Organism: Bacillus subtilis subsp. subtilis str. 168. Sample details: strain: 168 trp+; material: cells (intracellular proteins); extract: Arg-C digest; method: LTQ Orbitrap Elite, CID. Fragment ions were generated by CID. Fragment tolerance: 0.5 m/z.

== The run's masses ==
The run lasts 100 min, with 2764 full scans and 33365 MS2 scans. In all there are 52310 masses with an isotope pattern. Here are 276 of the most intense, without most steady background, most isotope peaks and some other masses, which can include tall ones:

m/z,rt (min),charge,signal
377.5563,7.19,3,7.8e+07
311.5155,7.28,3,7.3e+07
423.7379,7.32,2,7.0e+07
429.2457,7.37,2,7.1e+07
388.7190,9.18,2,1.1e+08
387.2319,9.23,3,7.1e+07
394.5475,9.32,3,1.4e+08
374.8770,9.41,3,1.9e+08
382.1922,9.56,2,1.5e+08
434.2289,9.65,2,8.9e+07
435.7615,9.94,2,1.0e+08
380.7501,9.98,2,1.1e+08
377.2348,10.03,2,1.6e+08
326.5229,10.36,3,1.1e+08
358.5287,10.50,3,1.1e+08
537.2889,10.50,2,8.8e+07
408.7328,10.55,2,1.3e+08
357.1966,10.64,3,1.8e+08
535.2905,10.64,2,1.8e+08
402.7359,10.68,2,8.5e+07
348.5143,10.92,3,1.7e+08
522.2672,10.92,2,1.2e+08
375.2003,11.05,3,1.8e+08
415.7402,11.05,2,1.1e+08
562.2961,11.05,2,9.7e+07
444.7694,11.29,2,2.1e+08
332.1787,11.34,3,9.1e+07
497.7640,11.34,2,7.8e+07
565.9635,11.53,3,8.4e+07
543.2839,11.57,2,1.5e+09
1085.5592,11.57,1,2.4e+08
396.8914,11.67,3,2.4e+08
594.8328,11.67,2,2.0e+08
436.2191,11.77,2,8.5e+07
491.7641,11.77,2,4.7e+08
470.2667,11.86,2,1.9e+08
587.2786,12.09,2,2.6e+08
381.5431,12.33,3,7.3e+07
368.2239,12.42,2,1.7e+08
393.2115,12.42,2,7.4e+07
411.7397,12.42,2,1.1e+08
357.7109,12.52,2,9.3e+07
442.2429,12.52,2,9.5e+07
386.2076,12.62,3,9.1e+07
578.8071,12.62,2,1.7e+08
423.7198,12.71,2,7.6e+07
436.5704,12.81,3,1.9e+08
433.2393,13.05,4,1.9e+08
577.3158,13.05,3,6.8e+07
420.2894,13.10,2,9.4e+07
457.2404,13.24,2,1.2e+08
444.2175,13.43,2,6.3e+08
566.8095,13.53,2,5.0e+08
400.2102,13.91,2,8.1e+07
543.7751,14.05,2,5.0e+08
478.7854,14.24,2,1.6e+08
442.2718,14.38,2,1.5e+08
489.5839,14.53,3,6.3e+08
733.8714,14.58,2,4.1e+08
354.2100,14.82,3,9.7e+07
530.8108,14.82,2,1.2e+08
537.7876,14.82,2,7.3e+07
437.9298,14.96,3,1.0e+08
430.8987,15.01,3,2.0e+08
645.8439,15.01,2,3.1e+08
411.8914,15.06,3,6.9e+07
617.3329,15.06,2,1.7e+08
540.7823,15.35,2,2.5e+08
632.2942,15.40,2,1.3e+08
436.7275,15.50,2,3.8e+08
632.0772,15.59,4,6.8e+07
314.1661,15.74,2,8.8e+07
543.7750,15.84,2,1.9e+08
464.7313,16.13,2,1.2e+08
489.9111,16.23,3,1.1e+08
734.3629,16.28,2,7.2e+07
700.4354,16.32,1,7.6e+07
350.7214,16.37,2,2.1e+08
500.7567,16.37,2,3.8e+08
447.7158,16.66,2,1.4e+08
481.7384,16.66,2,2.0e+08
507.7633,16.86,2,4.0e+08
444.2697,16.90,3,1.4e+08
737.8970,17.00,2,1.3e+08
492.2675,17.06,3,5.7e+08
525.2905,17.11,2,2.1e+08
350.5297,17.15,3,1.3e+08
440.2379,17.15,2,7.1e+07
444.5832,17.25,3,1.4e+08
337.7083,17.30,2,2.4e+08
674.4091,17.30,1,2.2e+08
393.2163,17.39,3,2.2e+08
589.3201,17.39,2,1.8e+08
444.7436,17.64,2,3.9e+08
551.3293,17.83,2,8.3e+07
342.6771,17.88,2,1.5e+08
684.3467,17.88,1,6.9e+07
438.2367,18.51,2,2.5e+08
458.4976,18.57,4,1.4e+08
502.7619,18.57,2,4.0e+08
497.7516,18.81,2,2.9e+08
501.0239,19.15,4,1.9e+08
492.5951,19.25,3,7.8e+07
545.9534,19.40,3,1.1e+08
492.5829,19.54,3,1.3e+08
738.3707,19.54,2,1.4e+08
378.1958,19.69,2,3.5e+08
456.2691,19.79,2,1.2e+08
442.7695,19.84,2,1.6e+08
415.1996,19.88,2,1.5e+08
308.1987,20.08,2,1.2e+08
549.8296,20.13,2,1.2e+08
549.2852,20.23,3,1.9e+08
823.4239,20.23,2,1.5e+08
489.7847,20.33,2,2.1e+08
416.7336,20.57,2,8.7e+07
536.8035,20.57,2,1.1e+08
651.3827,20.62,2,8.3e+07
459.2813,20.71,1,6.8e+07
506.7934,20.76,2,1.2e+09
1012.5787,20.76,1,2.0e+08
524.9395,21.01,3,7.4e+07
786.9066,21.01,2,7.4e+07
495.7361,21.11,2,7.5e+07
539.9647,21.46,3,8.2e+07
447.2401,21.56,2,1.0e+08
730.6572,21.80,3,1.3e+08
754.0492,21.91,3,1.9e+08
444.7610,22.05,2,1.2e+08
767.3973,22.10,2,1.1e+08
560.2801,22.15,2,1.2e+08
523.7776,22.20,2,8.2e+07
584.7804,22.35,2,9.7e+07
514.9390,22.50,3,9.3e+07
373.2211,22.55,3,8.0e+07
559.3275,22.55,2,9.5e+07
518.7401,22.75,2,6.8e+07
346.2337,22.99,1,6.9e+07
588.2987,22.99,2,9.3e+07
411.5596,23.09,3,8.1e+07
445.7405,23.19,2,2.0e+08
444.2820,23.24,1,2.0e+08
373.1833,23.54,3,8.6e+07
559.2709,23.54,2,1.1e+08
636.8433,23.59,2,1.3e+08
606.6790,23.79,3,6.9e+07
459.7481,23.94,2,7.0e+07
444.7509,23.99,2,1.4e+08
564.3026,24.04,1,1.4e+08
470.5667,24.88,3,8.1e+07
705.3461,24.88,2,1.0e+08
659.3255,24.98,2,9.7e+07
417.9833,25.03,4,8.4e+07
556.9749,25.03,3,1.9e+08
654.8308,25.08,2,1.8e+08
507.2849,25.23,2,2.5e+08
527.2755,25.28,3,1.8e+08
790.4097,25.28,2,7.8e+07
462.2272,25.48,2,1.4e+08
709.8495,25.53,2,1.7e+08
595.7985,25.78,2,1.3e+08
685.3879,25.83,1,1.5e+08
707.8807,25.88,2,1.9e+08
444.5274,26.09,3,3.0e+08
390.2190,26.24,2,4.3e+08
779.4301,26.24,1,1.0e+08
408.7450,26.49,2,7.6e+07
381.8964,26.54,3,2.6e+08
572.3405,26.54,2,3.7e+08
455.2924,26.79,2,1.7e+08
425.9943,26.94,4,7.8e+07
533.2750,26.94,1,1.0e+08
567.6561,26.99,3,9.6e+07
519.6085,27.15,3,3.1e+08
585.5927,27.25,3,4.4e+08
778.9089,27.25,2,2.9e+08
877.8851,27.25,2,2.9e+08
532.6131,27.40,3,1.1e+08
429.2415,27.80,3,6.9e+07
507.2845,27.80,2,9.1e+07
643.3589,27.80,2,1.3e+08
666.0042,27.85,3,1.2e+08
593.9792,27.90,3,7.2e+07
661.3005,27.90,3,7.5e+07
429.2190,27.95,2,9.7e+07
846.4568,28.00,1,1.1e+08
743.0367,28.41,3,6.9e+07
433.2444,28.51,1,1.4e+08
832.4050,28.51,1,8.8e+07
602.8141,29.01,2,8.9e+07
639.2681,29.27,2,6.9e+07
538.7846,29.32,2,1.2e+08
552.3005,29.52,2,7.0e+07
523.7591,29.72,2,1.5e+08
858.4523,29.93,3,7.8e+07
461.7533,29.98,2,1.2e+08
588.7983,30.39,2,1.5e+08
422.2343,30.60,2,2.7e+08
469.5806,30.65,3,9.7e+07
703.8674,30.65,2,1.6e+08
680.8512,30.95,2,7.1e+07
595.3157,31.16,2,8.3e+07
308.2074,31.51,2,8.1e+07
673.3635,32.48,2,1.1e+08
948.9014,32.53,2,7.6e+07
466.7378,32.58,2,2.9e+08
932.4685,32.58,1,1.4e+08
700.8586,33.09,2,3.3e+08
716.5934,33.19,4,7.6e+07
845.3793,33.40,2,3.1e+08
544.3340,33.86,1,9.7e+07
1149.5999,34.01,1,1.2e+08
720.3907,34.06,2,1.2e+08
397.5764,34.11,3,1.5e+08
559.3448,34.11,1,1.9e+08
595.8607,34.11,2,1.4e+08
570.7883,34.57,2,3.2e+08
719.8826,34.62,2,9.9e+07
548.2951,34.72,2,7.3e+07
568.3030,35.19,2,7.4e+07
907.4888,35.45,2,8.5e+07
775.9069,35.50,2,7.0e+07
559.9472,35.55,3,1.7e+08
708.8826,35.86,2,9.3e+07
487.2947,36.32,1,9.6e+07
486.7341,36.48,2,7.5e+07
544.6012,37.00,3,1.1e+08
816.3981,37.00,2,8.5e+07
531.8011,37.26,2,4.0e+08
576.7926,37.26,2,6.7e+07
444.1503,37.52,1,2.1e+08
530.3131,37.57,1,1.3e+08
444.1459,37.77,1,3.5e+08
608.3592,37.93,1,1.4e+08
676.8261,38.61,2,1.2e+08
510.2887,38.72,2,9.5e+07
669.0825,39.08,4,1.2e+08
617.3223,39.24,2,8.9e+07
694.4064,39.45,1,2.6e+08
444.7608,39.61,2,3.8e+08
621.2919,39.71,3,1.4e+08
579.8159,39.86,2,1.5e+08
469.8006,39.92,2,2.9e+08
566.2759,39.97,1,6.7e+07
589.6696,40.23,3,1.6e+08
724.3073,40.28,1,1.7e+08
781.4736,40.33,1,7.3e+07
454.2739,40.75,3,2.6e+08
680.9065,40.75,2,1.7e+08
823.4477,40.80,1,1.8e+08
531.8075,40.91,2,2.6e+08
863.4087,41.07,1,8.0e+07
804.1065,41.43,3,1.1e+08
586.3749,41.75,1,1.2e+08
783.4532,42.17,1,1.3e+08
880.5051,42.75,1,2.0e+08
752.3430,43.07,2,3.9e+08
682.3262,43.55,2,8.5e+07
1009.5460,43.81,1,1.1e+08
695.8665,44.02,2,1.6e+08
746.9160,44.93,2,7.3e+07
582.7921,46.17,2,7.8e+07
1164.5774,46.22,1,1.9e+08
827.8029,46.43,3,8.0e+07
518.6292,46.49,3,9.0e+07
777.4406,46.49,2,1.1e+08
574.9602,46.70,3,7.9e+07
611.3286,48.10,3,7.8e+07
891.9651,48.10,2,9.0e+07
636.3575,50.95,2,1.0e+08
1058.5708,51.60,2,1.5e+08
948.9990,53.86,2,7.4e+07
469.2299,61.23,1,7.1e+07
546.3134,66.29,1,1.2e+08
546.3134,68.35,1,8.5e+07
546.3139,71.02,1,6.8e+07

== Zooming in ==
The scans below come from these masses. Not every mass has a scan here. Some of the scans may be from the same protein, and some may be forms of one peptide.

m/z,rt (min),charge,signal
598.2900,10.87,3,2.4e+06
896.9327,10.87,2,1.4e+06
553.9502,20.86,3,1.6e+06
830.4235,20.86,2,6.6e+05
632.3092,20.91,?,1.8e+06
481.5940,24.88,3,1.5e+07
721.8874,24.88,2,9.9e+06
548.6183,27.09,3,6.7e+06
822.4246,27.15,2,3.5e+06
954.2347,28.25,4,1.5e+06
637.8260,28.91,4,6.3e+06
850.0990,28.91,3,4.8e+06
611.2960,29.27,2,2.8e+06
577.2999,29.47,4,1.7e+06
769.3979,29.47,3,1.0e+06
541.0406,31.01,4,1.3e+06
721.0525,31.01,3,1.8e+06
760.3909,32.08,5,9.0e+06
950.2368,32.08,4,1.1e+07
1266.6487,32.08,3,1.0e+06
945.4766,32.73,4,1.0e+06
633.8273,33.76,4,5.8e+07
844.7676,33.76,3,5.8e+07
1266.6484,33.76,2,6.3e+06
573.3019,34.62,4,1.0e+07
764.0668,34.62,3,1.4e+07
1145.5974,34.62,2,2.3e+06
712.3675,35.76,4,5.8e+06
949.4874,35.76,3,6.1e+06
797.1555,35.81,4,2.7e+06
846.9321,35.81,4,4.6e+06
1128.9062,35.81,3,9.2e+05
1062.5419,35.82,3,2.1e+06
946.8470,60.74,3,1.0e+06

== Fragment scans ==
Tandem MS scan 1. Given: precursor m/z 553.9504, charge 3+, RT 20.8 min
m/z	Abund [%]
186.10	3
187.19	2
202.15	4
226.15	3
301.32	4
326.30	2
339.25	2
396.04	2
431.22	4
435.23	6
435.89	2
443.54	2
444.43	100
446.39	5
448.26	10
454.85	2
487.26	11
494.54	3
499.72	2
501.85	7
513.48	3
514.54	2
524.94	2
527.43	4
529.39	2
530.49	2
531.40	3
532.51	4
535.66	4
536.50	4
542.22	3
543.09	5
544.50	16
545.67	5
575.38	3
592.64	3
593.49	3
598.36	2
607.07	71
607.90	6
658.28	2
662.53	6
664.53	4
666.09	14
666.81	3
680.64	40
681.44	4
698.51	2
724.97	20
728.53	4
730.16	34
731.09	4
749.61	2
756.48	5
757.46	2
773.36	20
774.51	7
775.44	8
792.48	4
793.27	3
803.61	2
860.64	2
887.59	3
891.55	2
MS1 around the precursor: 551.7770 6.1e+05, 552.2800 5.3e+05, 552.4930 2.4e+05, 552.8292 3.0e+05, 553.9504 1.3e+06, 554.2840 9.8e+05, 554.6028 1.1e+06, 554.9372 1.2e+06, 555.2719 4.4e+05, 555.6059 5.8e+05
Proposed sequence: SNVM[Oxidation]PLDPKTGEVTR
Chance of being right: 99%
Ion assignments: 662.53 is y6, 396.04 is y7++, 887.59 is y8, 444.43 is y8++, 607.07 is y11++, 680.64 is y12++, 730.16 is y13++, 202.15 is b2, 301.32 is b3, 448.26 is b4, 773.36 is b7, 544.50 is y5-NH3, 487.26 is y13+++ or y4-NH3, 545.67 is y5-NH3 isotope, 774.51 is b7 isotope

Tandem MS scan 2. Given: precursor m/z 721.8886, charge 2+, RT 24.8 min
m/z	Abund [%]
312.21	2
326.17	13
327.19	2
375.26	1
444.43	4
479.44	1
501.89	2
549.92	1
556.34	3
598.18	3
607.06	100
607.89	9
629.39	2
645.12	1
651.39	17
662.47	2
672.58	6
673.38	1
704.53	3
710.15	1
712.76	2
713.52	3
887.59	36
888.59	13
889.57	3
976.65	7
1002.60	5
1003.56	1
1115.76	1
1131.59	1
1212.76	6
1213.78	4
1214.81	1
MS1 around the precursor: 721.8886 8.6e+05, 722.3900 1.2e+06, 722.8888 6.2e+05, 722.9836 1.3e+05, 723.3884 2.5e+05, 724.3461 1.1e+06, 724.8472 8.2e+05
Against scan 1, the neutral mass is about 217.07 Da lighter. The peaks in common include scan 1's y8, y8++ and y11++. Shifted by that mass: scan 1's b7 to 556.34 (b5 here).
Proposed sequence: VMPLDPKTGEVTR
Chance of being right: 99%
Ion assignments: 887.59 is y8, 444.43 is y8++, 1002.60 is y9, 1212.76 is y11, 607.06 is y11++, 672.58 is y12++, 556.34 is b5, 888.59 is y8 isotope, 1003.56 is y9 isotope, 1213.78 is y11 isotope

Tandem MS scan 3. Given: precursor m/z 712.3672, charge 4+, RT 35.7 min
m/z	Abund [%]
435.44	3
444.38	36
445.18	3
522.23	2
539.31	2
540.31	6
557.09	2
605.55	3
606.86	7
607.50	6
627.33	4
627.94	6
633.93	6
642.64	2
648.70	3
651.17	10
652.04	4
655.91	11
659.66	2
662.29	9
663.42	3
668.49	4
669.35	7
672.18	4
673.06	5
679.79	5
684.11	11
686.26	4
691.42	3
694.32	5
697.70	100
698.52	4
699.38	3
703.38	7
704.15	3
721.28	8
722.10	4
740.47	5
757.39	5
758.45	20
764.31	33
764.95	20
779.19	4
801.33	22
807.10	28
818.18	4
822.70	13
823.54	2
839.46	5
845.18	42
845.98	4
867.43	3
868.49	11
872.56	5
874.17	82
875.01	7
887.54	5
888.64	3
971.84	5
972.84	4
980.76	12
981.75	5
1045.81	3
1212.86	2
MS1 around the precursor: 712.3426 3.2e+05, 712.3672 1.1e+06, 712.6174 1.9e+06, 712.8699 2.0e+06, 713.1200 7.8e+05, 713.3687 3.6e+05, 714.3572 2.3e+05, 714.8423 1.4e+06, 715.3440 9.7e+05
Compared with scan 1, the neutral mass is about 1186.61 Da heavier. Recurring here: that scan's y6, y8 and y8++.
Proposed sequence: GGISNQEAPIHVSNVMPLDPKTGEVTR
Chance of being right: 99%
Ion assignments: 662.29 is y6, 887.54 is y8, 444.38 is y8++, 822.70 is y15++, 697.70 is y19+++, 764.31 is y21+++, 807.10 is y22+++, 845.18 is y23+++, 874.17 is y24+++, 686.26 is b7, 757.39 is b8, 980.76 is b19++, 539.31 is b6-H2O, 758.45 is y21-H2O+++ or y21-NH3+++, 663.42 is y6 isotope, 888.64 is y8 isotope

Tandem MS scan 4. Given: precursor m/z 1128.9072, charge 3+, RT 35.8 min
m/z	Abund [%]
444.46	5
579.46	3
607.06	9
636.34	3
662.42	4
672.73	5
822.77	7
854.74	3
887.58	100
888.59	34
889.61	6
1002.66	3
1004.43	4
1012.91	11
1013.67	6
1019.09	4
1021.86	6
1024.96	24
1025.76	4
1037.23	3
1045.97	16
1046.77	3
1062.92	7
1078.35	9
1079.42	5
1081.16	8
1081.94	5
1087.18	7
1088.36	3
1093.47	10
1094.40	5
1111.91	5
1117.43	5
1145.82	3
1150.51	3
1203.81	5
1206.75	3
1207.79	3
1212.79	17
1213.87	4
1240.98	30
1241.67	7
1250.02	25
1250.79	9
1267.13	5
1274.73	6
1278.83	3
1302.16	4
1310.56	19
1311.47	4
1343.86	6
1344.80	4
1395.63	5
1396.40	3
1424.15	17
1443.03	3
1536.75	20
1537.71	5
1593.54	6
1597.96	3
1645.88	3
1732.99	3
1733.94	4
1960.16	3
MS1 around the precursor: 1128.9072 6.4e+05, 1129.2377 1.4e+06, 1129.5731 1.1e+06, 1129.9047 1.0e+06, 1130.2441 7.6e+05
Against scan 3, this peptide measures about 538.26 Da heavier. Shared peaks include that scan's y6, y8 and y8++. Shifted by that mass, divided by the ion's charge: that scan's b19++ to 1250.02 (b24++ here), y23+++ to 1024.96 (y29+++ here).
Proposed sequence: QANPQGGISNQEAPIHVSNVMPLDPKTGEVTR
Chance of being right: 99%
Ion assignments: 662.42 is y6, 887.58 is y8, 444.46 is y8++, 1002.66 is y9, 1212.79 is y11, 607.06 is y11++, 1343.86 is y12, 1443.03 is y13, 1045.97 is y19++, 1081.16 is y20++, 1145.82 is y21++, 1310.56 is y24++, 1395.63 is y26++, 1424.15 is y27++, 1536.75 is y29++, 1024.96 is y29+++, 1593.54 is y30++, 1021.86 is b20++, 1087.18 is b21++, 1250.02 is b24++, 636.34 is b7-NH3, 1206.75 is b12-H2O, 1012.91 is b20-H2O++, 1078.35 is b21-H2O++, 1240.98 is b24-H2O++, 888.59 is y8 isotope, 1213.87 is y11 isotope, 1344.80 is y12 isotope

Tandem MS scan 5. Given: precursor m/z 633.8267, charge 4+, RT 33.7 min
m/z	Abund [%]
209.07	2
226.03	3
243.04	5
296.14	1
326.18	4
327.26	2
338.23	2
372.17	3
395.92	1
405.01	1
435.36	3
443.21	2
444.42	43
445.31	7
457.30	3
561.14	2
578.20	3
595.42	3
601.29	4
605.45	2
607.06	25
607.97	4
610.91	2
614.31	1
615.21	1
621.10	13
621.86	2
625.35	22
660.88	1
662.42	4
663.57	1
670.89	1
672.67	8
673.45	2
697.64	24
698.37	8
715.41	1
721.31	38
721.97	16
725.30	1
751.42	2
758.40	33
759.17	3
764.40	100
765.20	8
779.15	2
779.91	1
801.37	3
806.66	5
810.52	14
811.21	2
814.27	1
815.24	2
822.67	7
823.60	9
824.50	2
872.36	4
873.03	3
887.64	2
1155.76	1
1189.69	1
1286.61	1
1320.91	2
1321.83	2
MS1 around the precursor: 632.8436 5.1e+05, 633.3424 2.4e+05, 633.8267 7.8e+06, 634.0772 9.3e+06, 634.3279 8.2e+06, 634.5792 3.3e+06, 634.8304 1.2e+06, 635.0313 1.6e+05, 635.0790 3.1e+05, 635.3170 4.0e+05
Against scan 3, this peptide measures about 314.16 Da lighter. Shared peaks include scan 3's y6, y8, y8++, y15++, y19+++ and y21+++. Shifted by that mass, divided by the ion's charge: that scan's b7 to 372.17 (b3 here), b19++ to 823.60 (b15++ here).
Proposed sequence: NQEAPIHVSNVMPLDPKTGEVTR
Chance of being right: 99%
Ion assignments: 662.42 is y6, 887.64 is y8, 444.42 is y8++, 607.06 is y11++, 672.67 is y12++, 721.97 is y13++, 779.15 is y14++, 822.67 is y15++, 697.64 is y19+++, 721.31 is y20+++, 764.40 is y21+++, 243.04 is b2, 372.17 is b3, 595.42 is b11++, 823.60 is b15++, 226.03 is b2-NH3, 625.35 is a6, 663.57 is y6 isotope

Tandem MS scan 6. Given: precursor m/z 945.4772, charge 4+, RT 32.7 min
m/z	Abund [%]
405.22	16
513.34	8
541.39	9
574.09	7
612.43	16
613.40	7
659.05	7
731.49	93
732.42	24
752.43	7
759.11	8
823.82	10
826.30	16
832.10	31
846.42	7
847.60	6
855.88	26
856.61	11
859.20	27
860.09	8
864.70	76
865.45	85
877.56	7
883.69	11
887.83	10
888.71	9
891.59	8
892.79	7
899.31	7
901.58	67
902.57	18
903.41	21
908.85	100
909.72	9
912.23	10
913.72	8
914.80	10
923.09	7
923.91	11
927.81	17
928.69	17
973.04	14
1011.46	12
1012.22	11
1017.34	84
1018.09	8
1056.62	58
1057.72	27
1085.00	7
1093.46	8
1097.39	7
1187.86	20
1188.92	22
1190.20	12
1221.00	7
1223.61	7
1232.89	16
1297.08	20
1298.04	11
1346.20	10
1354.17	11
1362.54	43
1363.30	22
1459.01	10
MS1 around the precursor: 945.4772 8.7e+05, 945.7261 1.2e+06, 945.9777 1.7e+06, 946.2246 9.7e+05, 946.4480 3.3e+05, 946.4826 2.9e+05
Proposed sequence: HSKPTQANPQGGISNQEAPIHVSNVMPLDPKTGEVT
Chance of being right: 99%
Ion assignments: 405.22 is y4, 731.49 is y7, 1056.62 is y10, 1188.92 is y22++, 864.70 is b8, 574.09 is b11++, 659.05 is b13++, 823.82 is b16++, 923.91 is b18++, 1097.39 is b21++, 1190.20 is b23++, 832.10 is b24+++, 1297.08 is b25++, 1362.54 is b26++, 908.85 is b26+++, 1221.00 is b35+++, 914.80 is b18-H2O++, 1187.86 is y11 or b34+++, 1057.72 is y10 isotope

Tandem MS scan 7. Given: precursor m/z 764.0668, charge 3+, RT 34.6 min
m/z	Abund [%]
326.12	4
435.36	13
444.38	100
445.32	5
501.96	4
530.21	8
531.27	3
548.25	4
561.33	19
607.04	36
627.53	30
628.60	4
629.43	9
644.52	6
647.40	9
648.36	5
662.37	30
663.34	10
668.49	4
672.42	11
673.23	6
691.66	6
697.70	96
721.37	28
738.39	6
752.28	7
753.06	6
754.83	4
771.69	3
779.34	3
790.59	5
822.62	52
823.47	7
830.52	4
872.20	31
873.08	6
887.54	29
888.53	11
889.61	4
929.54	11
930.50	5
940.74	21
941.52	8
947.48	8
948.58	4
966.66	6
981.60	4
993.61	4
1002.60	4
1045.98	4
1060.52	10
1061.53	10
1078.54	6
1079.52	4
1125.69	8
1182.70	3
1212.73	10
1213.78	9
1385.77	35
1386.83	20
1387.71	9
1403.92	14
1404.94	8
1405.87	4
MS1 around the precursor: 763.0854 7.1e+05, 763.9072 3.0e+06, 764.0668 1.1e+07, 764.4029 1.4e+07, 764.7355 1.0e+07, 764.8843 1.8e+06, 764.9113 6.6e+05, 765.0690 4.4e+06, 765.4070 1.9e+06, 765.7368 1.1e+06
Compared with scan 5, the neutral mass is about 242.10 Da lighter. The peaks in common include that scan's y6, y8, y8++, y11++, y12++, y15++, y19+++ and y20+++.
Proposed sequence: EAPIHVSNVMPLDPKTGEVTR
Chance of being right: 99%
Ion assignments: 561.33 is y5, 662.37 is y6, 790.59 is y7, 887.54 is y8, 444.38 is y8++, 1002.60 is y9, 501.96 is y9++, 1212.73 is y11, 607.04 is y11++, 672.42 is y12++, 822.62 is y15++, 872.20 is y16++, 940.74 is y17++, 627.53 is y17+++, 697.70 is y19+++, 721.37 is y20+++, 548.25 is b5, 647.40 is b6, 947.48 is b9, 1078.54 is b10, 629.43 is b6-H2O, 830.52 is b8-H2O, 929.54 is b9-H2O, 1060.52 is b10-H2O, 1385.77 is b13-H2O, 648.36 is b6 isotope, 663.34 is y6 isotope, 888.53 is y8 isotope, 948.58 is b9 isotope, 1079.52 is b10 isotope, 1213.78 is y11 isotope, 1386.83 is b13-H2O isotope

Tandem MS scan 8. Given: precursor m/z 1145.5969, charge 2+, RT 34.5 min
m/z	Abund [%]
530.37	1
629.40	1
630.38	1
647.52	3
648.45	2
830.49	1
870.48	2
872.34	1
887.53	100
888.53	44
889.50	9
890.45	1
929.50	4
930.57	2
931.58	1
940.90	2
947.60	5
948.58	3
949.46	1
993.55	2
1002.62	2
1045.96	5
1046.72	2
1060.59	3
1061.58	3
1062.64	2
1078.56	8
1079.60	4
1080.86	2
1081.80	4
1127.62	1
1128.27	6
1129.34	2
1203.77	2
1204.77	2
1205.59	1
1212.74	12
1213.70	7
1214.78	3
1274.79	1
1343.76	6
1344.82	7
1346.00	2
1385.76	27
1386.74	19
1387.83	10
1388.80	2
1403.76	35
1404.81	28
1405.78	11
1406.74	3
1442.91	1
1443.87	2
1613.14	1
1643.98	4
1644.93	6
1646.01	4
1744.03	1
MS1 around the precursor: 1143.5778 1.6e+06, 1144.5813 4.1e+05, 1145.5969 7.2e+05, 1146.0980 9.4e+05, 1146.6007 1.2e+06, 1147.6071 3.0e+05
Same neutral mass as scan 7, in a different charge state and at about the same time. The peaks in common include scan 7's b6, b9, b10, y8, y9 and y11.
Proposed sequence: EAPIHVSNVMPLDPKTGEVTR
Chance of being right: 99%
Ion assignments: 887.53 is y8, 1002.62 is y9, 1212.74 is y11, 1343.76 is y12, 1643.98 is y15, 647.52 is b6, 947.60 is b9, 1078.56 is b10, 1403.76 is b13, 530.37 is b5-H2O, 629.40 is b6-H2O, 830.49 is b8-H2O, 929.50 is b9-H2O, 1060.59 is b10-H2O, 1385.76 is b13-H2O, 648.45 is b6 isotope, 888.53 is y8 isotope, 948.58 is b9 isotope, 1079.60 is b10 isotope, 1213.70 is y11 isotope, 1344.82 is y12 isotope, 1404.81 is b13 isotope

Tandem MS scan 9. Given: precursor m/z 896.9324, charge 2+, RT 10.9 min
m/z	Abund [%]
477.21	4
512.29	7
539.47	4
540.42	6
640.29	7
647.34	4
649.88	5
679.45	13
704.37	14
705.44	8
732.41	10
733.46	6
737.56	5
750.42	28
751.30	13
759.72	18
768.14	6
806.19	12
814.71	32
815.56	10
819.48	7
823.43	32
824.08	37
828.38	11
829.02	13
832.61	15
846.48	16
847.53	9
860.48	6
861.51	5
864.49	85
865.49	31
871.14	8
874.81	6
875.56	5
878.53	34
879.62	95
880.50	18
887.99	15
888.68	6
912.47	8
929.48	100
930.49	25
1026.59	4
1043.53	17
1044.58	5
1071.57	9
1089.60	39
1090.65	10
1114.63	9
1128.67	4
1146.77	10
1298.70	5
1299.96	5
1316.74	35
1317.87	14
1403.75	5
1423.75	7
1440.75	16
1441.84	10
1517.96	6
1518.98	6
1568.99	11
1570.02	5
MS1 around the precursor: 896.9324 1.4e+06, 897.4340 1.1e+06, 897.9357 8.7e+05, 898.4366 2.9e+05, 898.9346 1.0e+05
Proposed sequence: HSKPTQANPQGGISNQE
Chance of being right: 99%
Ion assignments: 477.21 is y4, 647.34 is y6, 704.37 is y7, 832.61 is y8, 929.48 is y9, 1043.53 is y10, 1114.63 is y11, 1440.75 is y14, 1568.99 is y15, 828.38 is y16++, 679.45 is b6, 750.42 is b7, 864.49 is b8, 1089.60 is b10, 1146.77 is b11, 1316.74 is b13, 1403.75 is b14, 1517.96 is b15, 759.72 is b15++, 823.43 is b16++, 912.47 is y9-NH3, 1026.59 is y10-NH3, 1423.75 is y14-NH3, 819.48 is y16-H2O++, 732.41 is b7-H2O, 846.48 is b8-H2O, 1071.57 is b10-H2O, 1128.67 is b11-H2O, 1298.70 is b13-H2O, 887.99 is parent-H2O++, 705.44 is y7 isotope, 751.30 is b7 isotope, 847.53 is b8-H2O isotope, 865.49 is b8 isotope, 930.49 is y9 isotope, 1044.58 is y10 isotope, 1090.65 is b10 isotope, 1317.87 is b13 isotope, 1441.84 is y14 isotope, 1518.98 is b15 isotope, 1570.02 is y15 isotope

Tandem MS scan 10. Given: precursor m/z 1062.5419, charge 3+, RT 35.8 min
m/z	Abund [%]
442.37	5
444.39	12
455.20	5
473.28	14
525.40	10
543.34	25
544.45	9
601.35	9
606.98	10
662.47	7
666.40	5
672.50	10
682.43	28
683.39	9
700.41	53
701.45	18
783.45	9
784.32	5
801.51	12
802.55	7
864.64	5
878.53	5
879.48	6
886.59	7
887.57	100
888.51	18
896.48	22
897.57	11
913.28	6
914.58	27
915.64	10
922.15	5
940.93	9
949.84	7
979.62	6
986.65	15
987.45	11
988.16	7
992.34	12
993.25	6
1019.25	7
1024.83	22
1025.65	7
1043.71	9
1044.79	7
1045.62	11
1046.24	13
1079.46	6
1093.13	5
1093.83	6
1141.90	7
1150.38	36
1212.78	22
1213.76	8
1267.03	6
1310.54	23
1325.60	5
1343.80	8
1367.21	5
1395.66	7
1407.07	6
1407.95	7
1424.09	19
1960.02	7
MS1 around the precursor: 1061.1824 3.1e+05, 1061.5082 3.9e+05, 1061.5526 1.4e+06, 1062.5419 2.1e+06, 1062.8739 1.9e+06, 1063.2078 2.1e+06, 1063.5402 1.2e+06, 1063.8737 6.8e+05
Compared with scan 4, this peptide measures about 199.10 Da lighter. Shared peaks include that scan's y11, y11++, y12, y19++, y24++, y26++, y27++ and y29+++. Moved by the same mass, divided by the ion's charge: scan 4's b20++ to 922.15 (b18++ here), b24++ to 1150.38 (b22++ here).
Proposed sequence: NPQGGISNQEAPIHVSNVMPLDPKTGEVTR
Chance of being right: 90%
Ion assignments: 662.47 is y6, 887.57 is y8, 444.39 is y8++, 1212.78 is y11, 606.98 is y11++, 1343.80 is y12, 672.50 is y12++, 940.93 is y17++, 1045.62 is y19++, 1267.03 is y23++, 1310.54 is y24++, 1367.21 is y25++, 1395.66 is y26++, 1424.09 is y27++, 949.84 is y27+++, 992.34 is y28+++, 1024.83 is y29+++, 896.48 is b9, 922.15 is b18++, 1150.38 is b22++, 543.34 is y5-H2O, 1325.60 is y12-H2O, 878.53 is b9-H2O, 879.48 is b9-NH3, 1079.46 is b11-NH3, 544.45 is y5-H2O isotope, 888.51 is y8 isotope, 897.57 is b9 isotope, 1213.76 is y11 isotope

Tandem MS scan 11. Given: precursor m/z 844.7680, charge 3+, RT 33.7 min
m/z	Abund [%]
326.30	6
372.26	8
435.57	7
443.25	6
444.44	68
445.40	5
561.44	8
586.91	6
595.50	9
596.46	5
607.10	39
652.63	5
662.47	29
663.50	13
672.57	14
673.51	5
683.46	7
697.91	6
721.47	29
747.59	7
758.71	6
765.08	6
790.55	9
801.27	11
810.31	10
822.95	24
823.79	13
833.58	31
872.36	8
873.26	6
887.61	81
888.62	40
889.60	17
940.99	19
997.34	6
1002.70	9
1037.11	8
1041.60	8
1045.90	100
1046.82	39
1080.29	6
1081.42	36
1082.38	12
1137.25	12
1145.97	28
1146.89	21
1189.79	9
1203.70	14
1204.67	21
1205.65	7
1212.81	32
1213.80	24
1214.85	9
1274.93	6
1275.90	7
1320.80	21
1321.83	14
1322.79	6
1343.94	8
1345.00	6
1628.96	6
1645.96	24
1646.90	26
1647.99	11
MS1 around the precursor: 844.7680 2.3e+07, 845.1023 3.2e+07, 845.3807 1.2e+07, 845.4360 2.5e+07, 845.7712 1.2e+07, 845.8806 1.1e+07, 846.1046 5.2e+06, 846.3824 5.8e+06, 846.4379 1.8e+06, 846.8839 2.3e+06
The same neutral mass as scan 5, at another charge and at about the same time. The peaks in common include that scan's b3, b11++, y6, y8, y8++, y11++ and y12++.
Proposed sequence: NQEAPIHVSNVMPLDPKTGEVTR
Chance of being right: 99%
Ion assignments: 561.44 is y5, 662.47 is y6, 887.61 is y8, 444.44 is y8++, 1002.70 is y9, 1212.81 is y11, 607.10 is y11++, 1343.94 is y12, 672.57 is y12++, 940.99 is y17++, 997.34 is y18++, 1045.90 is y19++, 1081.42 is y20++, 1145.97 is y21++, 372.26 is b3, 443.25 is b4, 1189.79 is b11, 595.50 is b11++, 1320.80 is b12, 1645.96 is b15, 1628.96 is b15-NH3, 790.55 is y7 or b7, 663.50 is y6 isotope, 888.62 is y8 isotope, 1213.80 is y11 isotope, 1321.83 is b12 isotope, 1345.00 is y12 isotope, 1646.90 is b15 isotope

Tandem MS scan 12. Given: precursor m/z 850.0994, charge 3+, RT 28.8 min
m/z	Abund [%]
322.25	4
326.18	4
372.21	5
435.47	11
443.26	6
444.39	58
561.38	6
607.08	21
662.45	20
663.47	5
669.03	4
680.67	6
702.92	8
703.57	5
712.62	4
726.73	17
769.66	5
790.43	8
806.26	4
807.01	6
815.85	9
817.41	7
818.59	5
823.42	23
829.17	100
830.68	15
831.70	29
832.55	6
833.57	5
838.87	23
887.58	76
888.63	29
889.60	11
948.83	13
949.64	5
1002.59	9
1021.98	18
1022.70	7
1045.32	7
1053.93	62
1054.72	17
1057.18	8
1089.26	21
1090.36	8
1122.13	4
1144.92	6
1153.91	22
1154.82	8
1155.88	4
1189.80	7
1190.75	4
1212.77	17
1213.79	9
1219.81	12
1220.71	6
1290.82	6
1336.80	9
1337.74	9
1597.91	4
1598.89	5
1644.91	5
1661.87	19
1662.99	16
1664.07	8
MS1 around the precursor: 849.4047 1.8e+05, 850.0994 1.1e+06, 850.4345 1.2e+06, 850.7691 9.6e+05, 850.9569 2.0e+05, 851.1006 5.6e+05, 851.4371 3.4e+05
Relative to scan 11, this peptide measures about 15.99 Da heavier. Recurring here: scan 11's b11, y5, y6, y8, y8++, y9, y11 and y11++. Moved by the same mass, divided by the ion's charge: scan 11's b12 to 1336.80, b15 to 1661.87, y12++ to 680.67, y17++ to 948.83, y19++ to 1053.93.
Proposed sequence: NQEAPIHVSNVM[Oxidation]PLDPKTGEVTR
Chance of being right: 99%
Ion assignments: 561.38 is y5, 662.45 is y6, 887.58 is y8, 444.39 is y8++, 1002.59 is y9, 1212.77 is y11, 607.08 is y11++, 680.67 is y12++, 830.68 is y15++, 948.83 is y17++, 1053.93 is y19++, 702.92 is y19+++, 1089.26 is y20++, 726.73 is y20+++, 1153.91 is y21++, 769.66 is y21+++, 372.21 is b3, 443.26 is b4, 1189.80 is b11, 1336.80 is b12, 669.03 is b12++, 1661.87 is b15, 831.70 is b15++, 1644.91 is b15-NH3, 790.43 is b7 or y7, 663.47 is y6 isotope, 888.63 is y8 isotope, 1190.75 is b11 isotope, 1213.79 is y11 isotope, 1337.74 is b12 isotope, 1662.99 is b15 isotope

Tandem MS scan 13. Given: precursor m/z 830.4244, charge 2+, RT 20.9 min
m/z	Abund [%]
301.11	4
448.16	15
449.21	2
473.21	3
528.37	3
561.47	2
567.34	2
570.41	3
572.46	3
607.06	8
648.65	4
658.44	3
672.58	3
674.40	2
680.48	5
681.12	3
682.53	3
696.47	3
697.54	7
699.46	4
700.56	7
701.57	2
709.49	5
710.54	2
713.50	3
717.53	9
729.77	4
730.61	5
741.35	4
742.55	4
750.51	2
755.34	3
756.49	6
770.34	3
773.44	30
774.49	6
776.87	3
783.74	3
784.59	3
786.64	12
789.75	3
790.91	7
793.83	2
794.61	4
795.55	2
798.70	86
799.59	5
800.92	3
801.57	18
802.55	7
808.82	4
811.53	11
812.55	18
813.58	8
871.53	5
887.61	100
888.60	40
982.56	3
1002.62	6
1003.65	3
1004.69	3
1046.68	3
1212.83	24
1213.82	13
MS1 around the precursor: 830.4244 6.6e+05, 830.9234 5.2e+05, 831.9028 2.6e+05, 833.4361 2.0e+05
The same neutral mass as scan 1, in a different charge state and at about the same time. Recurring here: scan 1's b3, b4, b7, y8 and y11++.
Proposed sequence: SNVM[Oxidation]PLDPKTGEVTR
Chance of being right: 99%
Ion assignments: 561.47 is y5, 887.61 is y8, 1002.62 is y9, 1212.83 is y11, 607.06 is y11++, 301.11 is b3, 448.16 is b4, 658.44 is b6, 773.44 is b7, 528.37 is b5-NH3, 755.34 is b7-H2O, 756.49 is b7-NH3, 449.21 is b4 isotope, 774.49 is b7 isotope, 888.60 is y8 isotope, 1003.65 is y9 isotope, 1213.82 is y11 isotope

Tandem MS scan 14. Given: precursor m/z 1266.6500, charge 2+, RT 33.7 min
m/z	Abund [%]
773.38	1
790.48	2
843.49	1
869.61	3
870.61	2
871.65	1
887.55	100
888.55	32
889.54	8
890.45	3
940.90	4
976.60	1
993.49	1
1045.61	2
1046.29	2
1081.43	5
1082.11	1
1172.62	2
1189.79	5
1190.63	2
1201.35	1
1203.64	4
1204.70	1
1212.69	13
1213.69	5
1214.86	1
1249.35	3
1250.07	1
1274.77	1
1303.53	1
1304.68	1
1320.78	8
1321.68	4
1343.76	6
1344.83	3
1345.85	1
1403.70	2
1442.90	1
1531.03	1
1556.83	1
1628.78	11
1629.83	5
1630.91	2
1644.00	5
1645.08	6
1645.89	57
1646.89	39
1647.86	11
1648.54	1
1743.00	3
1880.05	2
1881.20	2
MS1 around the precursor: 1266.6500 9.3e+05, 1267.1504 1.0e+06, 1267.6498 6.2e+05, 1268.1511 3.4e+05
The same neutral mass as scan 11, in a different charge state and at about the same time. Shared peaks include that scan's b11, b12, b15, y8, y11, y12, y19++ and y20++.
Proposed sequence: NQEAPIHVSNVMPLDPKTGEVTR
Chance of being right: 99%
Ion assignments: 887.55 is y8, 1212.69 is y11, 1343.76 is y12, 1644.00 is y15, 1045.61 is y19++, 1081.43 is y20++, 889.54 is b8, 976.60 is b9, 1189.79 is b11, 1320.78 is b12, 1645.89 is b15, 869.61 is y8-H2O, 1628.78 is b15-NH3, 888.55 is y8 isotope, 890.45 is b8 isotope, 1190.63 is b11 isotope, 1213.69 is y11 isotope, 1321.68 is b12 isotope, 1344.83 is y12 isotope, 1629.83 is b15-NH3 isotope, 1645.08 is y15 isotope, 1646.89 is b15 isotope

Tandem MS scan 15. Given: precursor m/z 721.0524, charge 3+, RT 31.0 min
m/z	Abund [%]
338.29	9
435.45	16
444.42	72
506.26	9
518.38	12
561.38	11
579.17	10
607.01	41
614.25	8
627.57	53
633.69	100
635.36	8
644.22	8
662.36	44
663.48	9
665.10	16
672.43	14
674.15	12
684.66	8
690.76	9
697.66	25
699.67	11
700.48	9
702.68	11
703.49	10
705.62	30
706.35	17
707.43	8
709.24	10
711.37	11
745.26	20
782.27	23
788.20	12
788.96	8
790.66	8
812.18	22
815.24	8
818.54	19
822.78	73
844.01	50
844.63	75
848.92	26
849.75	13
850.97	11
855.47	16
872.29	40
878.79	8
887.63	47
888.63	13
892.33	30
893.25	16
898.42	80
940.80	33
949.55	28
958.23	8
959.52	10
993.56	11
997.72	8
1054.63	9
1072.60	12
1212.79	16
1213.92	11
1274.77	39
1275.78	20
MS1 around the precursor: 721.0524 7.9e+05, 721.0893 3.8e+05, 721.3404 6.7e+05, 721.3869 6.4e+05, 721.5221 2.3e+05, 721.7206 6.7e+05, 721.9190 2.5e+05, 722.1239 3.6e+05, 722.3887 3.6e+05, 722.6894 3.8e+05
Against scan 7, the neutral mass is about 129.04 Da lighter. The peaks in common include that scan's y11, y11++, y12++, y15++, y16++, y17++, y17+++ and y19+++. Shifted by that mass: scan 7's b6 to 518.38 (b5 here), b9 to 818.54 (b8 here), b10 to 949.55 (b9 here).
Proposed sequence: APIHVSNVMPLDPKTGEVTR
Chance of being right: 99%
Ion assignments: 561.38 is y5, 662.36 is y6, 790.66 is y7, 887.63 is y8, 444.42 is y8++, 1212.79 is y11, 607.01 is y11++, 672.43 is y12++, 822.78 is y15++, 872.29 is y16++, 940.80 is y17++, 627.57 is y17+++, 697.66 is y19+++, 518.38 is b5, 818.54 is b8, 949.55 is b9, 1274.77 is b12, 663.48 is y6 isotope, 888.63 is y8 isotope, 1213.92 is y11 isotope, 1275.78 is b12 isotope

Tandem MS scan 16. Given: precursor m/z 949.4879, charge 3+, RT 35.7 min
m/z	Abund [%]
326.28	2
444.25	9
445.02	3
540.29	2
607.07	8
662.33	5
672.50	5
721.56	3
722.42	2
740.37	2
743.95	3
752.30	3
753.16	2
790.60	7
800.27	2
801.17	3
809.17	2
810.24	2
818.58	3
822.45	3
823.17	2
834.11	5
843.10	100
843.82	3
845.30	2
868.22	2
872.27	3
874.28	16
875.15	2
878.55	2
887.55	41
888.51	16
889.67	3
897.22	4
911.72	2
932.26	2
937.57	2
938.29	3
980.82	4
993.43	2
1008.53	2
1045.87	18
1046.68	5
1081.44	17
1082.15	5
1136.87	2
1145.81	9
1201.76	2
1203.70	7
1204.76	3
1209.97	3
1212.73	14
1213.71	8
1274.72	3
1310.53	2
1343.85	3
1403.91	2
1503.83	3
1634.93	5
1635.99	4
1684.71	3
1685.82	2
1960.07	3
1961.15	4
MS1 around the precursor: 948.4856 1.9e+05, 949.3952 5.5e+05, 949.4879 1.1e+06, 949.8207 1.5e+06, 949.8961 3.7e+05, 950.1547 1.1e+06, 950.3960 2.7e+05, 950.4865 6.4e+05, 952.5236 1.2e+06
Same neutral mass as scan 3, at another charge and at about the same time. Shared peaks include scan 3's b19++, y6, y8, y8++, y15++ and y24+++.
Proposed sequence: GGISNQEAPIHVSNVMPLDPKTGEVTR
Chance of being right: 99%
Ion assignments: 662.33 is y6, 790.60 is y7, 887.55 is y8, 444.25 is y8++, 1212.73 is y11, 607.07 is y11++, 1343.85 is y12, 672.50 is y12++, 822.45 is y15++, 872.27 is y16++, 1045.87 is y19++, 1081.44 is y20++, 1145.81 is y21++, 1209.97 is y22++, 874.28 is y24+++, 1203.70 is b12, 1503.83 is b15, 1634.93 is b16, 1960.07 is b19, 980.82 is b19++, 740.37 is b8-NH3, 888.51 is y8 isotope, 1204.76 is b12 isotope, 1213.71 is y11 isotope, 1635.99 is b16 isotope, 1961.15 is b19 isotope

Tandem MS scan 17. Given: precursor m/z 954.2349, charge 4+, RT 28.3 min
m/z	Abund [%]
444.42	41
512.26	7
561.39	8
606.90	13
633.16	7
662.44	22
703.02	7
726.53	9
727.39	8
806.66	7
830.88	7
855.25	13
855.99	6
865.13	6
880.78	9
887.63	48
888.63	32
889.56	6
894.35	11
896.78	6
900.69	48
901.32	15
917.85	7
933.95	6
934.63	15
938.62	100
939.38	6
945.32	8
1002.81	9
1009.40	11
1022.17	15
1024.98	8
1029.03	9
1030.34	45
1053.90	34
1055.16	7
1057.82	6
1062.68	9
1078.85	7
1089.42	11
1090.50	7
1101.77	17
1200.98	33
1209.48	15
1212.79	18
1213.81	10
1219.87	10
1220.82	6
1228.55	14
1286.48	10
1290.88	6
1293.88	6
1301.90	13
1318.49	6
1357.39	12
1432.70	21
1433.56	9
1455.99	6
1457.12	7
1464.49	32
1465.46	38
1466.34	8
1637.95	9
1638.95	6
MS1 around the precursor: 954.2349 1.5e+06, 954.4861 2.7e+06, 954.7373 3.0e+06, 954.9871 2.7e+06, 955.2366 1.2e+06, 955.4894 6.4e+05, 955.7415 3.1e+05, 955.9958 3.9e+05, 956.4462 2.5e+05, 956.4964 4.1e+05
Relative to scan 12, this peptide measures about 1265.63 Da heavier. The peaks in common include that scan's y8++, y9, y11, y11++, y19++, y19+++, y20++ and y20+++. Shifted by that mass, divided by the ion's charge: scan 12's b3 to 1637.95 (b16 here), b12++ to 1301.90 (b25++ here), b15++ to 1464.49 (b28++ here).
Proposed sequence: SKPTQANPQGGISNQEAPIHVSNVM[Oxidation]PLDPKTGEVTR
Chance of being right: 90%
Ion assignments: 561.39 is y5, 662.44 is y6, 887.63 is y8, 444.42 is y8++, 1002.81 is y9, 1212.79 is y11, 606.90 is y11++, 1053.90 is y19++, 703.02 is y19+++, 1089.42 is y20++, 726.53 is y20+++, 1318.49 is y24++, 1030.34 is y29+++, 1637.95 is b16, 855.25 is b17++, 1228.55 is b24++, 1301.90 is b25++, 900.69 is b26+++, 938.62 is b27+++, 1464.49 is b28++, 934.63 is b9-H2O, 888.63 is y8 isotope, 1213.81 is y11 isotope, 1638.95 is b16 isotope

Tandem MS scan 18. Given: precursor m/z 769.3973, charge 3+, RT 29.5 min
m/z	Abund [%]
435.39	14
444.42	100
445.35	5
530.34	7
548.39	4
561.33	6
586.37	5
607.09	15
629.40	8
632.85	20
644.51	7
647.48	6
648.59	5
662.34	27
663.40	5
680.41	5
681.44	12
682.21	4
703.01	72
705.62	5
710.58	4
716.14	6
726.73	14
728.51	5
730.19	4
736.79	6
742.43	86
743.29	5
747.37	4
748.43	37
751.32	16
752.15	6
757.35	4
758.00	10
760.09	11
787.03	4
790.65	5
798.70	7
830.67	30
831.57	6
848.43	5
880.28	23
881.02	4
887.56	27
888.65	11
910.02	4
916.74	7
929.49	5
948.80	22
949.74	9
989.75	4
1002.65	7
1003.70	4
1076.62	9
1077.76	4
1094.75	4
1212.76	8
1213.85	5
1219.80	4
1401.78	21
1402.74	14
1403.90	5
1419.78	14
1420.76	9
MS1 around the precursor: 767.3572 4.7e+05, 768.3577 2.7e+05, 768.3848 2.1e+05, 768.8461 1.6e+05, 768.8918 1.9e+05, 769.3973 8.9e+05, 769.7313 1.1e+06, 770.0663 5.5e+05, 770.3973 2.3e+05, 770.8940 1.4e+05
Relative to scan 8, the neutral mass is about 15.99 Da heavier. Recurring here: that scan's b6, y8, y9 and y11. Shifted by that mass: that scan's b10 to 1094.75, b13 to 1419.78.
Proposed sequence: EAPIHVSNVM[Oxidation]PLDPKTGEVTR
Chance of being right: 99%
Ion assignments: 561.33 is y5, 662.34 is y6, 790.65 is y7, 887.56 is y8, 444.42 is y8++, 1002.65 is y9, 1212.76 is y11, 607.09 is y11++, 680.41 is y12++, 730.19 is y13++, 787.03 is y14++, 830.67 is y15++, 880.28 is y16++, 948.80 is y17++, 632.85 is y17+++, 703.01 is y19+++, 726.73 is y20+++, 548.39 is b5, 647.48 is b6, 848.43 is b8, 1094.75 is b10, 1419.78 is b13, 710.58 is b13++, 530.34 is b5-H2O, 629.40 is b6-H2O, 929.49 is b9-H2O, 1076.62 is b10-H2O, 1401.78 is b13-H2O, 663.40 is y6 isotope, 888.65 is y8 isotope, 1003.70 is y9 isotope, 1077.76 is b10-H2O isotope, 1213.85 is y11 isotope, 1402.74 is b13-H2O isotope, 1420.76 is b13 isotope

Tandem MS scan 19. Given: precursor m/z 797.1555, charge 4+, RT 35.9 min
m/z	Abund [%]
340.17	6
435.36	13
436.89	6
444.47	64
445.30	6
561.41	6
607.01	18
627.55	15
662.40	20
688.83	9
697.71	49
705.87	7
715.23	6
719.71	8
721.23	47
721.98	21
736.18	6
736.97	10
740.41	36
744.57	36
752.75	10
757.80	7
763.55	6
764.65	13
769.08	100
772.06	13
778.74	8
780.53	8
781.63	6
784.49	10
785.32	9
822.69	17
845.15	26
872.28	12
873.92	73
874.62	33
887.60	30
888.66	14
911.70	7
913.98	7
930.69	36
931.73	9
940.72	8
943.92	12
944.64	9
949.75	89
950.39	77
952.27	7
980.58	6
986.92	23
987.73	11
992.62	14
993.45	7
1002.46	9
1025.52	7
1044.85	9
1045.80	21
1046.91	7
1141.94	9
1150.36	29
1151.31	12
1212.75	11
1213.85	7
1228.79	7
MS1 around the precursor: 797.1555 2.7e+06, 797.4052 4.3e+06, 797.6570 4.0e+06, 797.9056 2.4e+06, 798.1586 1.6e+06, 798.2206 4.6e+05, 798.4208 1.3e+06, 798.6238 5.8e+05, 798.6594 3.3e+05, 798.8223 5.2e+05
The same neutral mass as scan 10, at another charge and at about the same time. The peaks in common include scan 10's y6, y8, y8++, y11, y11++, y17++, y19++ and y27+++.
Proposed sequence: NPQGGISNQEAPIHVSNVMPLDPKTGEVTR
Chance of being right: 99%
Ion assignments: 561.41 is y5, 662.40 is y6, 887.60 is y8, 444.47 is y8++, 1002.46 is y9, 1212.75 is y11, 607.01 is y11++, 822.69 is y15++, 940.72 is y17++, 627.55 is y17+++, 1045.80 is y19++, 697.71 is y19+++, 721.23 is y20+++, 845.15 is y23+++, 873.92 is y24+++, 911.70 is y25+++, 930.69 is y26+++, 949.75 is y27+++, 340.17 is b3, 1025.52 is b10, 772.06 is b15++, 1150.36 is b22++, 872.28 is y16++ or b17++, 888.66 is y8 isotope, 1213.85 is y11 isotope

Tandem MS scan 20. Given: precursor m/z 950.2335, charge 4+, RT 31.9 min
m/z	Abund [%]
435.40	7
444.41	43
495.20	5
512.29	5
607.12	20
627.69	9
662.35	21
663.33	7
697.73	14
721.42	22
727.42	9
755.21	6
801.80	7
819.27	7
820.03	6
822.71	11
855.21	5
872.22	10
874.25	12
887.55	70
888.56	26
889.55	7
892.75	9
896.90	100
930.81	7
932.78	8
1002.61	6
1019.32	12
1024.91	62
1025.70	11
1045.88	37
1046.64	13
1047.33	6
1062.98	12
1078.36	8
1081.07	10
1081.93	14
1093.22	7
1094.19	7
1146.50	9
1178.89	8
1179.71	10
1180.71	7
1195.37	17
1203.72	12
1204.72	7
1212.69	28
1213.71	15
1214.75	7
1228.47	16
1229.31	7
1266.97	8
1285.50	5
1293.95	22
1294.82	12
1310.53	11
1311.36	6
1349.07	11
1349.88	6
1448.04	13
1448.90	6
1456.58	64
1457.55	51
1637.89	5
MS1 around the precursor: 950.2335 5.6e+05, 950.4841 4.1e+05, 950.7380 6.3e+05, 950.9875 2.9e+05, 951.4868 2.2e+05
Against scan 17, this peptide measures about 16.01 Da lighter. The peaks in common include that scan's b17++, b24++, y6, y8, y8++, y9, y11 and y11++. Shifted by that mass, divided by the ion's charge: that scan's b25++ to 1293.95, b28++ to 1456.58, y19++ to 1045.88, y19+++ to 697.73, y20++ to 1081.07.
Proposed sequence: SKPTQANPQGGISNQEAPIHVSNVMPLDPKTGEVTR
Chance of being right: 99%
Ion assignments: 662.35 is y6, 887.55 is y8, 444.41 is y8++, 1002.61 is y9, 1212.69 is y11, 607.12 is y11++, 822.71 is y15++, 872.22 is y16++, 1045.88 is y19++, 697.73 is y19+++, 1081.07 is y20++, 721.42 is y20+++, 1266.97 is y23++, 1310.53 is y24++, 874.25 is y24+++, 930.81 is y26+++, 1024.91 is y29+++, 1062.98 is y30+++, 727.42 is b7, 1179.71 is b12, 755.21 is b15++, 1637.89 is b16, 855.21 is b17++, 1078.36 is b21++, 1178.89 is b23++, 1228.47 is b24++, 1293.95 is b25++, 1456.58 is b28++, 663.33 is y6 isotope, 888.56 is y8 isotope, 1180.71 is b12 isotope, 1213.71 is y11 isotope

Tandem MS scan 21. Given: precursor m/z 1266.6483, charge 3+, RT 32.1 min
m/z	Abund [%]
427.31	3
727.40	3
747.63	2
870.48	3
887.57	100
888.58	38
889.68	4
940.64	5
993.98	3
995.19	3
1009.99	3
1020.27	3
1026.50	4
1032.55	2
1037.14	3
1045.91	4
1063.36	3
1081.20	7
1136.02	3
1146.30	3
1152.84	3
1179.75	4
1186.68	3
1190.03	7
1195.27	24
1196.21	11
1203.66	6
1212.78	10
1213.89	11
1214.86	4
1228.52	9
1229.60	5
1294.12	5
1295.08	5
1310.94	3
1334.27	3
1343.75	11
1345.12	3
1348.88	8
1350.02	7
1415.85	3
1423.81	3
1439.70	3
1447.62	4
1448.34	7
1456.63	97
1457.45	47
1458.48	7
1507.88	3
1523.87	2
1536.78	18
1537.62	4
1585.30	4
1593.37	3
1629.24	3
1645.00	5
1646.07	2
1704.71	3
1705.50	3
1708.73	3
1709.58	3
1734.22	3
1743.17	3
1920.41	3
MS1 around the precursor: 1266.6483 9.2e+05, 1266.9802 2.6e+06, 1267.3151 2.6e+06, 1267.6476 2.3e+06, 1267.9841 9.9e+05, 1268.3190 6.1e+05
The same neutral mass as scan 20, at another charge and at about the same time. The peaks in common include that scan's b7, b12, b24++, b28++, y8, y11, y19++ and y20++.
Proposed sequence: SKPTQANPQGGISNQEAPIHVSNVMPLDPKTGEVTR
Chance of being right: 90%
Ion assignments: 887.57 is y8, 1212.78 is y11, 1343.75 is y12, 940.64 is y17++, 1045.91 is y19++, 1081.20 is y20++, 1423.81 is y27++, 1593.37 is y30++, 1629.24 is y31++, 1195.27 is y34+++, 727.40 is b7, 1179.75 is b12, 1708.73 is b17, 1228.52 is b24++, 1456.63 is b28++, 870.48 is y8-NH3, 888.58 is y8 isotope, 1709.58 is b17 isotope

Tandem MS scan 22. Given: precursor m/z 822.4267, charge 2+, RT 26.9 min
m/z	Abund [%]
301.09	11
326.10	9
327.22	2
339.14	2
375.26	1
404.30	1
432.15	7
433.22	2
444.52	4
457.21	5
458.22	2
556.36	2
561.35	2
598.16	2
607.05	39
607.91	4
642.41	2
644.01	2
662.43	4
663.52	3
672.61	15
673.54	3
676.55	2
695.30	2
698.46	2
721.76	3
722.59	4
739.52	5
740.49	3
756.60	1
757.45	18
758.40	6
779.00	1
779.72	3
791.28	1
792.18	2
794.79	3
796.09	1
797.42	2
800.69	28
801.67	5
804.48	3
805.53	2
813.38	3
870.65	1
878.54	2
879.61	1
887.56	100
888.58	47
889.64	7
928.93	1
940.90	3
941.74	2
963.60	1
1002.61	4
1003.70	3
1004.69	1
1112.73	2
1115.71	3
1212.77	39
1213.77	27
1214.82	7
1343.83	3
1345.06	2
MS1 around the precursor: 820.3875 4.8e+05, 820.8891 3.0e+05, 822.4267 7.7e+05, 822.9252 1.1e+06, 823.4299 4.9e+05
Against scan 1, the neutral mass is about 15.99 Da lighter. Recurring here: that scan's b3, y6, y8, y8++ and y11++. Moved by the same mass, divided by the ion's charge: scan 1's b4 to 432.15, b7 to 757.45, y12++ to 672.61.
Proposed sequence: SNVMPLDPKTGEVTR
Chance of being right: 99%
Ion assignments: 375.26 is y3, 561.35 is y5, 662.43 is y6, 887.56 is y8, 444.52 is y8++, 1002.61 is y9, 1115.71 is y10, 1212.77 is y11, 607.05 is y11++, 1343.83 is y12, 672.61 is y12++, 301.09 is b3, 432.15 is b4, 757.45 is b7, 739.52 is b7-H2O, 433.22 is b4 isotope, 758.40 is b7 isotope, 888.58 is y8 isotope, 1003.70 is y9 isotope, 1213.77 is y11 isotope

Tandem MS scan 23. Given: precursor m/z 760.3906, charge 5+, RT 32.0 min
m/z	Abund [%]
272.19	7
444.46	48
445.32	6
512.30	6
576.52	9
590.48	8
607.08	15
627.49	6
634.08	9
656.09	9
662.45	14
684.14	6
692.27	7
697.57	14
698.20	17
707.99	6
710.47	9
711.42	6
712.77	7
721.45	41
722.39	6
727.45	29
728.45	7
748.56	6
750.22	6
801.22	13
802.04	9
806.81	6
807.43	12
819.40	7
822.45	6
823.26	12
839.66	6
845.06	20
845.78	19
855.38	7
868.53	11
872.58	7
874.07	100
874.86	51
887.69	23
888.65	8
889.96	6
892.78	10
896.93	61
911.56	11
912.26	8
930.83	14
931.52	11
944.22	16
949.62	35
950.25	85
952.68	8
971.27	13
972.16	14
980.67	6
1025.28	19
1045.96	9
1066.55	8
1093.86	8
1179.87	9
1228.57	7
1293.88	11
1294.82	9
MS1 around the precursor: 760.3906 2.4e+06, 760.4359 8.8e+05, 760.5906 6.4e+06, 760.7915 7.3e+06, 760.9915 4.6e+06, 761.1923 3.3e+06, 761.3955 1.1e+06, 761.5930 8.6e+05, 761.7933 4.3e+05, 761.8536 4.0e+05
The same neutral mass as scan 21, in a different charge state and at about the same time. The peaks in common include scan 21's b7, b12, y8 and y19++.
Proposed sequence: SKPTQANPQGGISNQEAPIHVSNVMPLDPKTGEVTR
Chance of being right: 90%
Ion assignments: 662.45 is y6, 887.69 is y8, 444.46 is y8++, 607.08 is y11++, 822.45 is y15++, 1045.96 is y19++, 697.57 is y19+++, 721.45 is y20+++, 845.06 is y23+++, 874.07 is y24+++, 911.56 is y25+++, 930.83 is y26+++, 949.62 is y27+++, 727.45 is b7, 952.68 is b9, 1066.55 is b11, 1179.87 is b12, 590.48 is b12++, 634.08 is b13++, 1293.88 is b25++, 971.27 is b28+++, 710.47 is b7-NH3, 807.43 is b8-NH3, 728.45 is b7 isotope, 888.65 is y8 isotope

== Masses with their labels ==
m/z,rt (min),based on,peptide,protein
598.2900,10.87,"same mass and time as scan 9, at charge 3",HSKPTQANPQGGISNQE,rplX
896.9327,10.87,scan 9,HSKPTQANPQGGISNQE,rplX
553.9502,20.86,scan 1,SNVM[Oxidation]PLDPKTGEVTR,rplX
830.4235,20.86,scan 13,SNVM[Oxidation]PLDPKTGEVTR,rplX
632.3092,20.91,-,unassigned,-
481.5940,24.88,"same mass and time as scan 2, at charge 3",VMPLDPKTGEVTR,rplX
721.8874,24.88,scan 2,VMPLDPKTGEVTR,rplX
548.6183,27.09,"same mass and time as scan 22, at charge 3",SNVMPLDPKTGEVTR,rplX
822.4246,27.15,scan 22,SNVMPLDPKTGEVTR,rplX
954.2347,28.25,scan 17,SKPTQANPQGGISNQEAPIHVSNVM[Oxidation]PLDPKTGEVTR,rplX
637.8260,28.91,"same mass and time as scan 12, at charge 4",NQEAPIHVSNVM[Oxidation]PLDPKTGEVTR,rplX
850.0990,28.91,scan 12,NQEAPIHVSNVM[Oxidation]PLDPKTGEVTR,rplX
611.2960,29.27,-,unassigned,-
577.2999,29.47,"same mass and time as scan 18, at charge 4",EAPIHVSNVM[Oxidation]PLDPKTGEVTR,rplX
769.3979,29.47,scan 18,EAPIHVSNVM[Oxidation]PLDPKTGEVTR,rplX
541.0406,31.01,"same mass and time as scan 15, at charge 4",APIHVSNVMPLDPKTGEVTR,rplX
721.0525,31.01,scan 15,APIHVSNVMPLDPKTGEVTR,rplX
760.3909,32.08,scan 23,SKPTQANPQGGISNQEAPIHVSNVMPLDPKTGEVTR,rplX
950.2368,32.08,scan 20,SKPTQANPQGGISNQEAPIHVSNVMPLDPKTGEVTR,rplX
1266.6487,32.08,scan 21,SKPTQANPQGGISNQEAPIHVSNVMPLDPKTGEVTR,rplX
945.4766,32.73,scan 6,HSKPTQANPQGGISNQEAPIHVSNVMPLDPKTGEVT,rplX
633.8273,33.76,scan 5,NQEAPIHVSNVMPLDPKTGEVTR,rplX
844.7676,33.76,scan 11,NQEAPIHVSNVMPLDPKTGEVTR,rplX
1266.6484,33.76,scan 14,NQEAPIHVSNVMPLDPKTGEVTR,rplX
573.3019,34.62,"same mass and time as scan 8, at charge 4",EAPIHVSNVMPLDPKTGEVTR,rplX
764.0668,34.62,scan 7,EAPIHVSNVMPLDPKTGEVTR,rplX
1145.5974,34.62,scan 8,EAPIHVSNVMPLDPKTGEVTR,rplX
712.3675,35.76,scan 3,GGISNQEAPIHVSNVMPLDPKTGEVTR,rplX
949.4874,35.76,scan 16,GGISNQEAPIHVSNVMPLDPKTGEVTR,rplX
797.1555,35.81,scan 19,NPQGGISNQEAPIHVSNVMPLDPKTGEVTR,rplX
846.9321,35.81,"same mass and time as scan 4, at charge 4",QANPQGGISNQEAPIHVSNVMPLDPKTGEVTR,rplX
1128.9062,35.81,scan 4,QANPQGGISNQEAPIHVSNVMPLDPKTGEVTR,rplX
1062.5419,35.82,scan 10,NPQGGISNQEAPIHVSNVMPLDPKTGEVTR,rplX
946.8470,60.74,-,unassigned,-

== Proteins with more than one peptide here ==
- Scans 1, 2, 3, 4, 5, 6, 7, 8, 9, 10, 11, 12, 13, 14, 15, 16, 17, 18, 19, 20, 21, 22 and 23: 11 peptides of Large ribosomal subunit protein uL24 (rplX, P0CI78). These scans cover residues 44-80 of its 103 residues.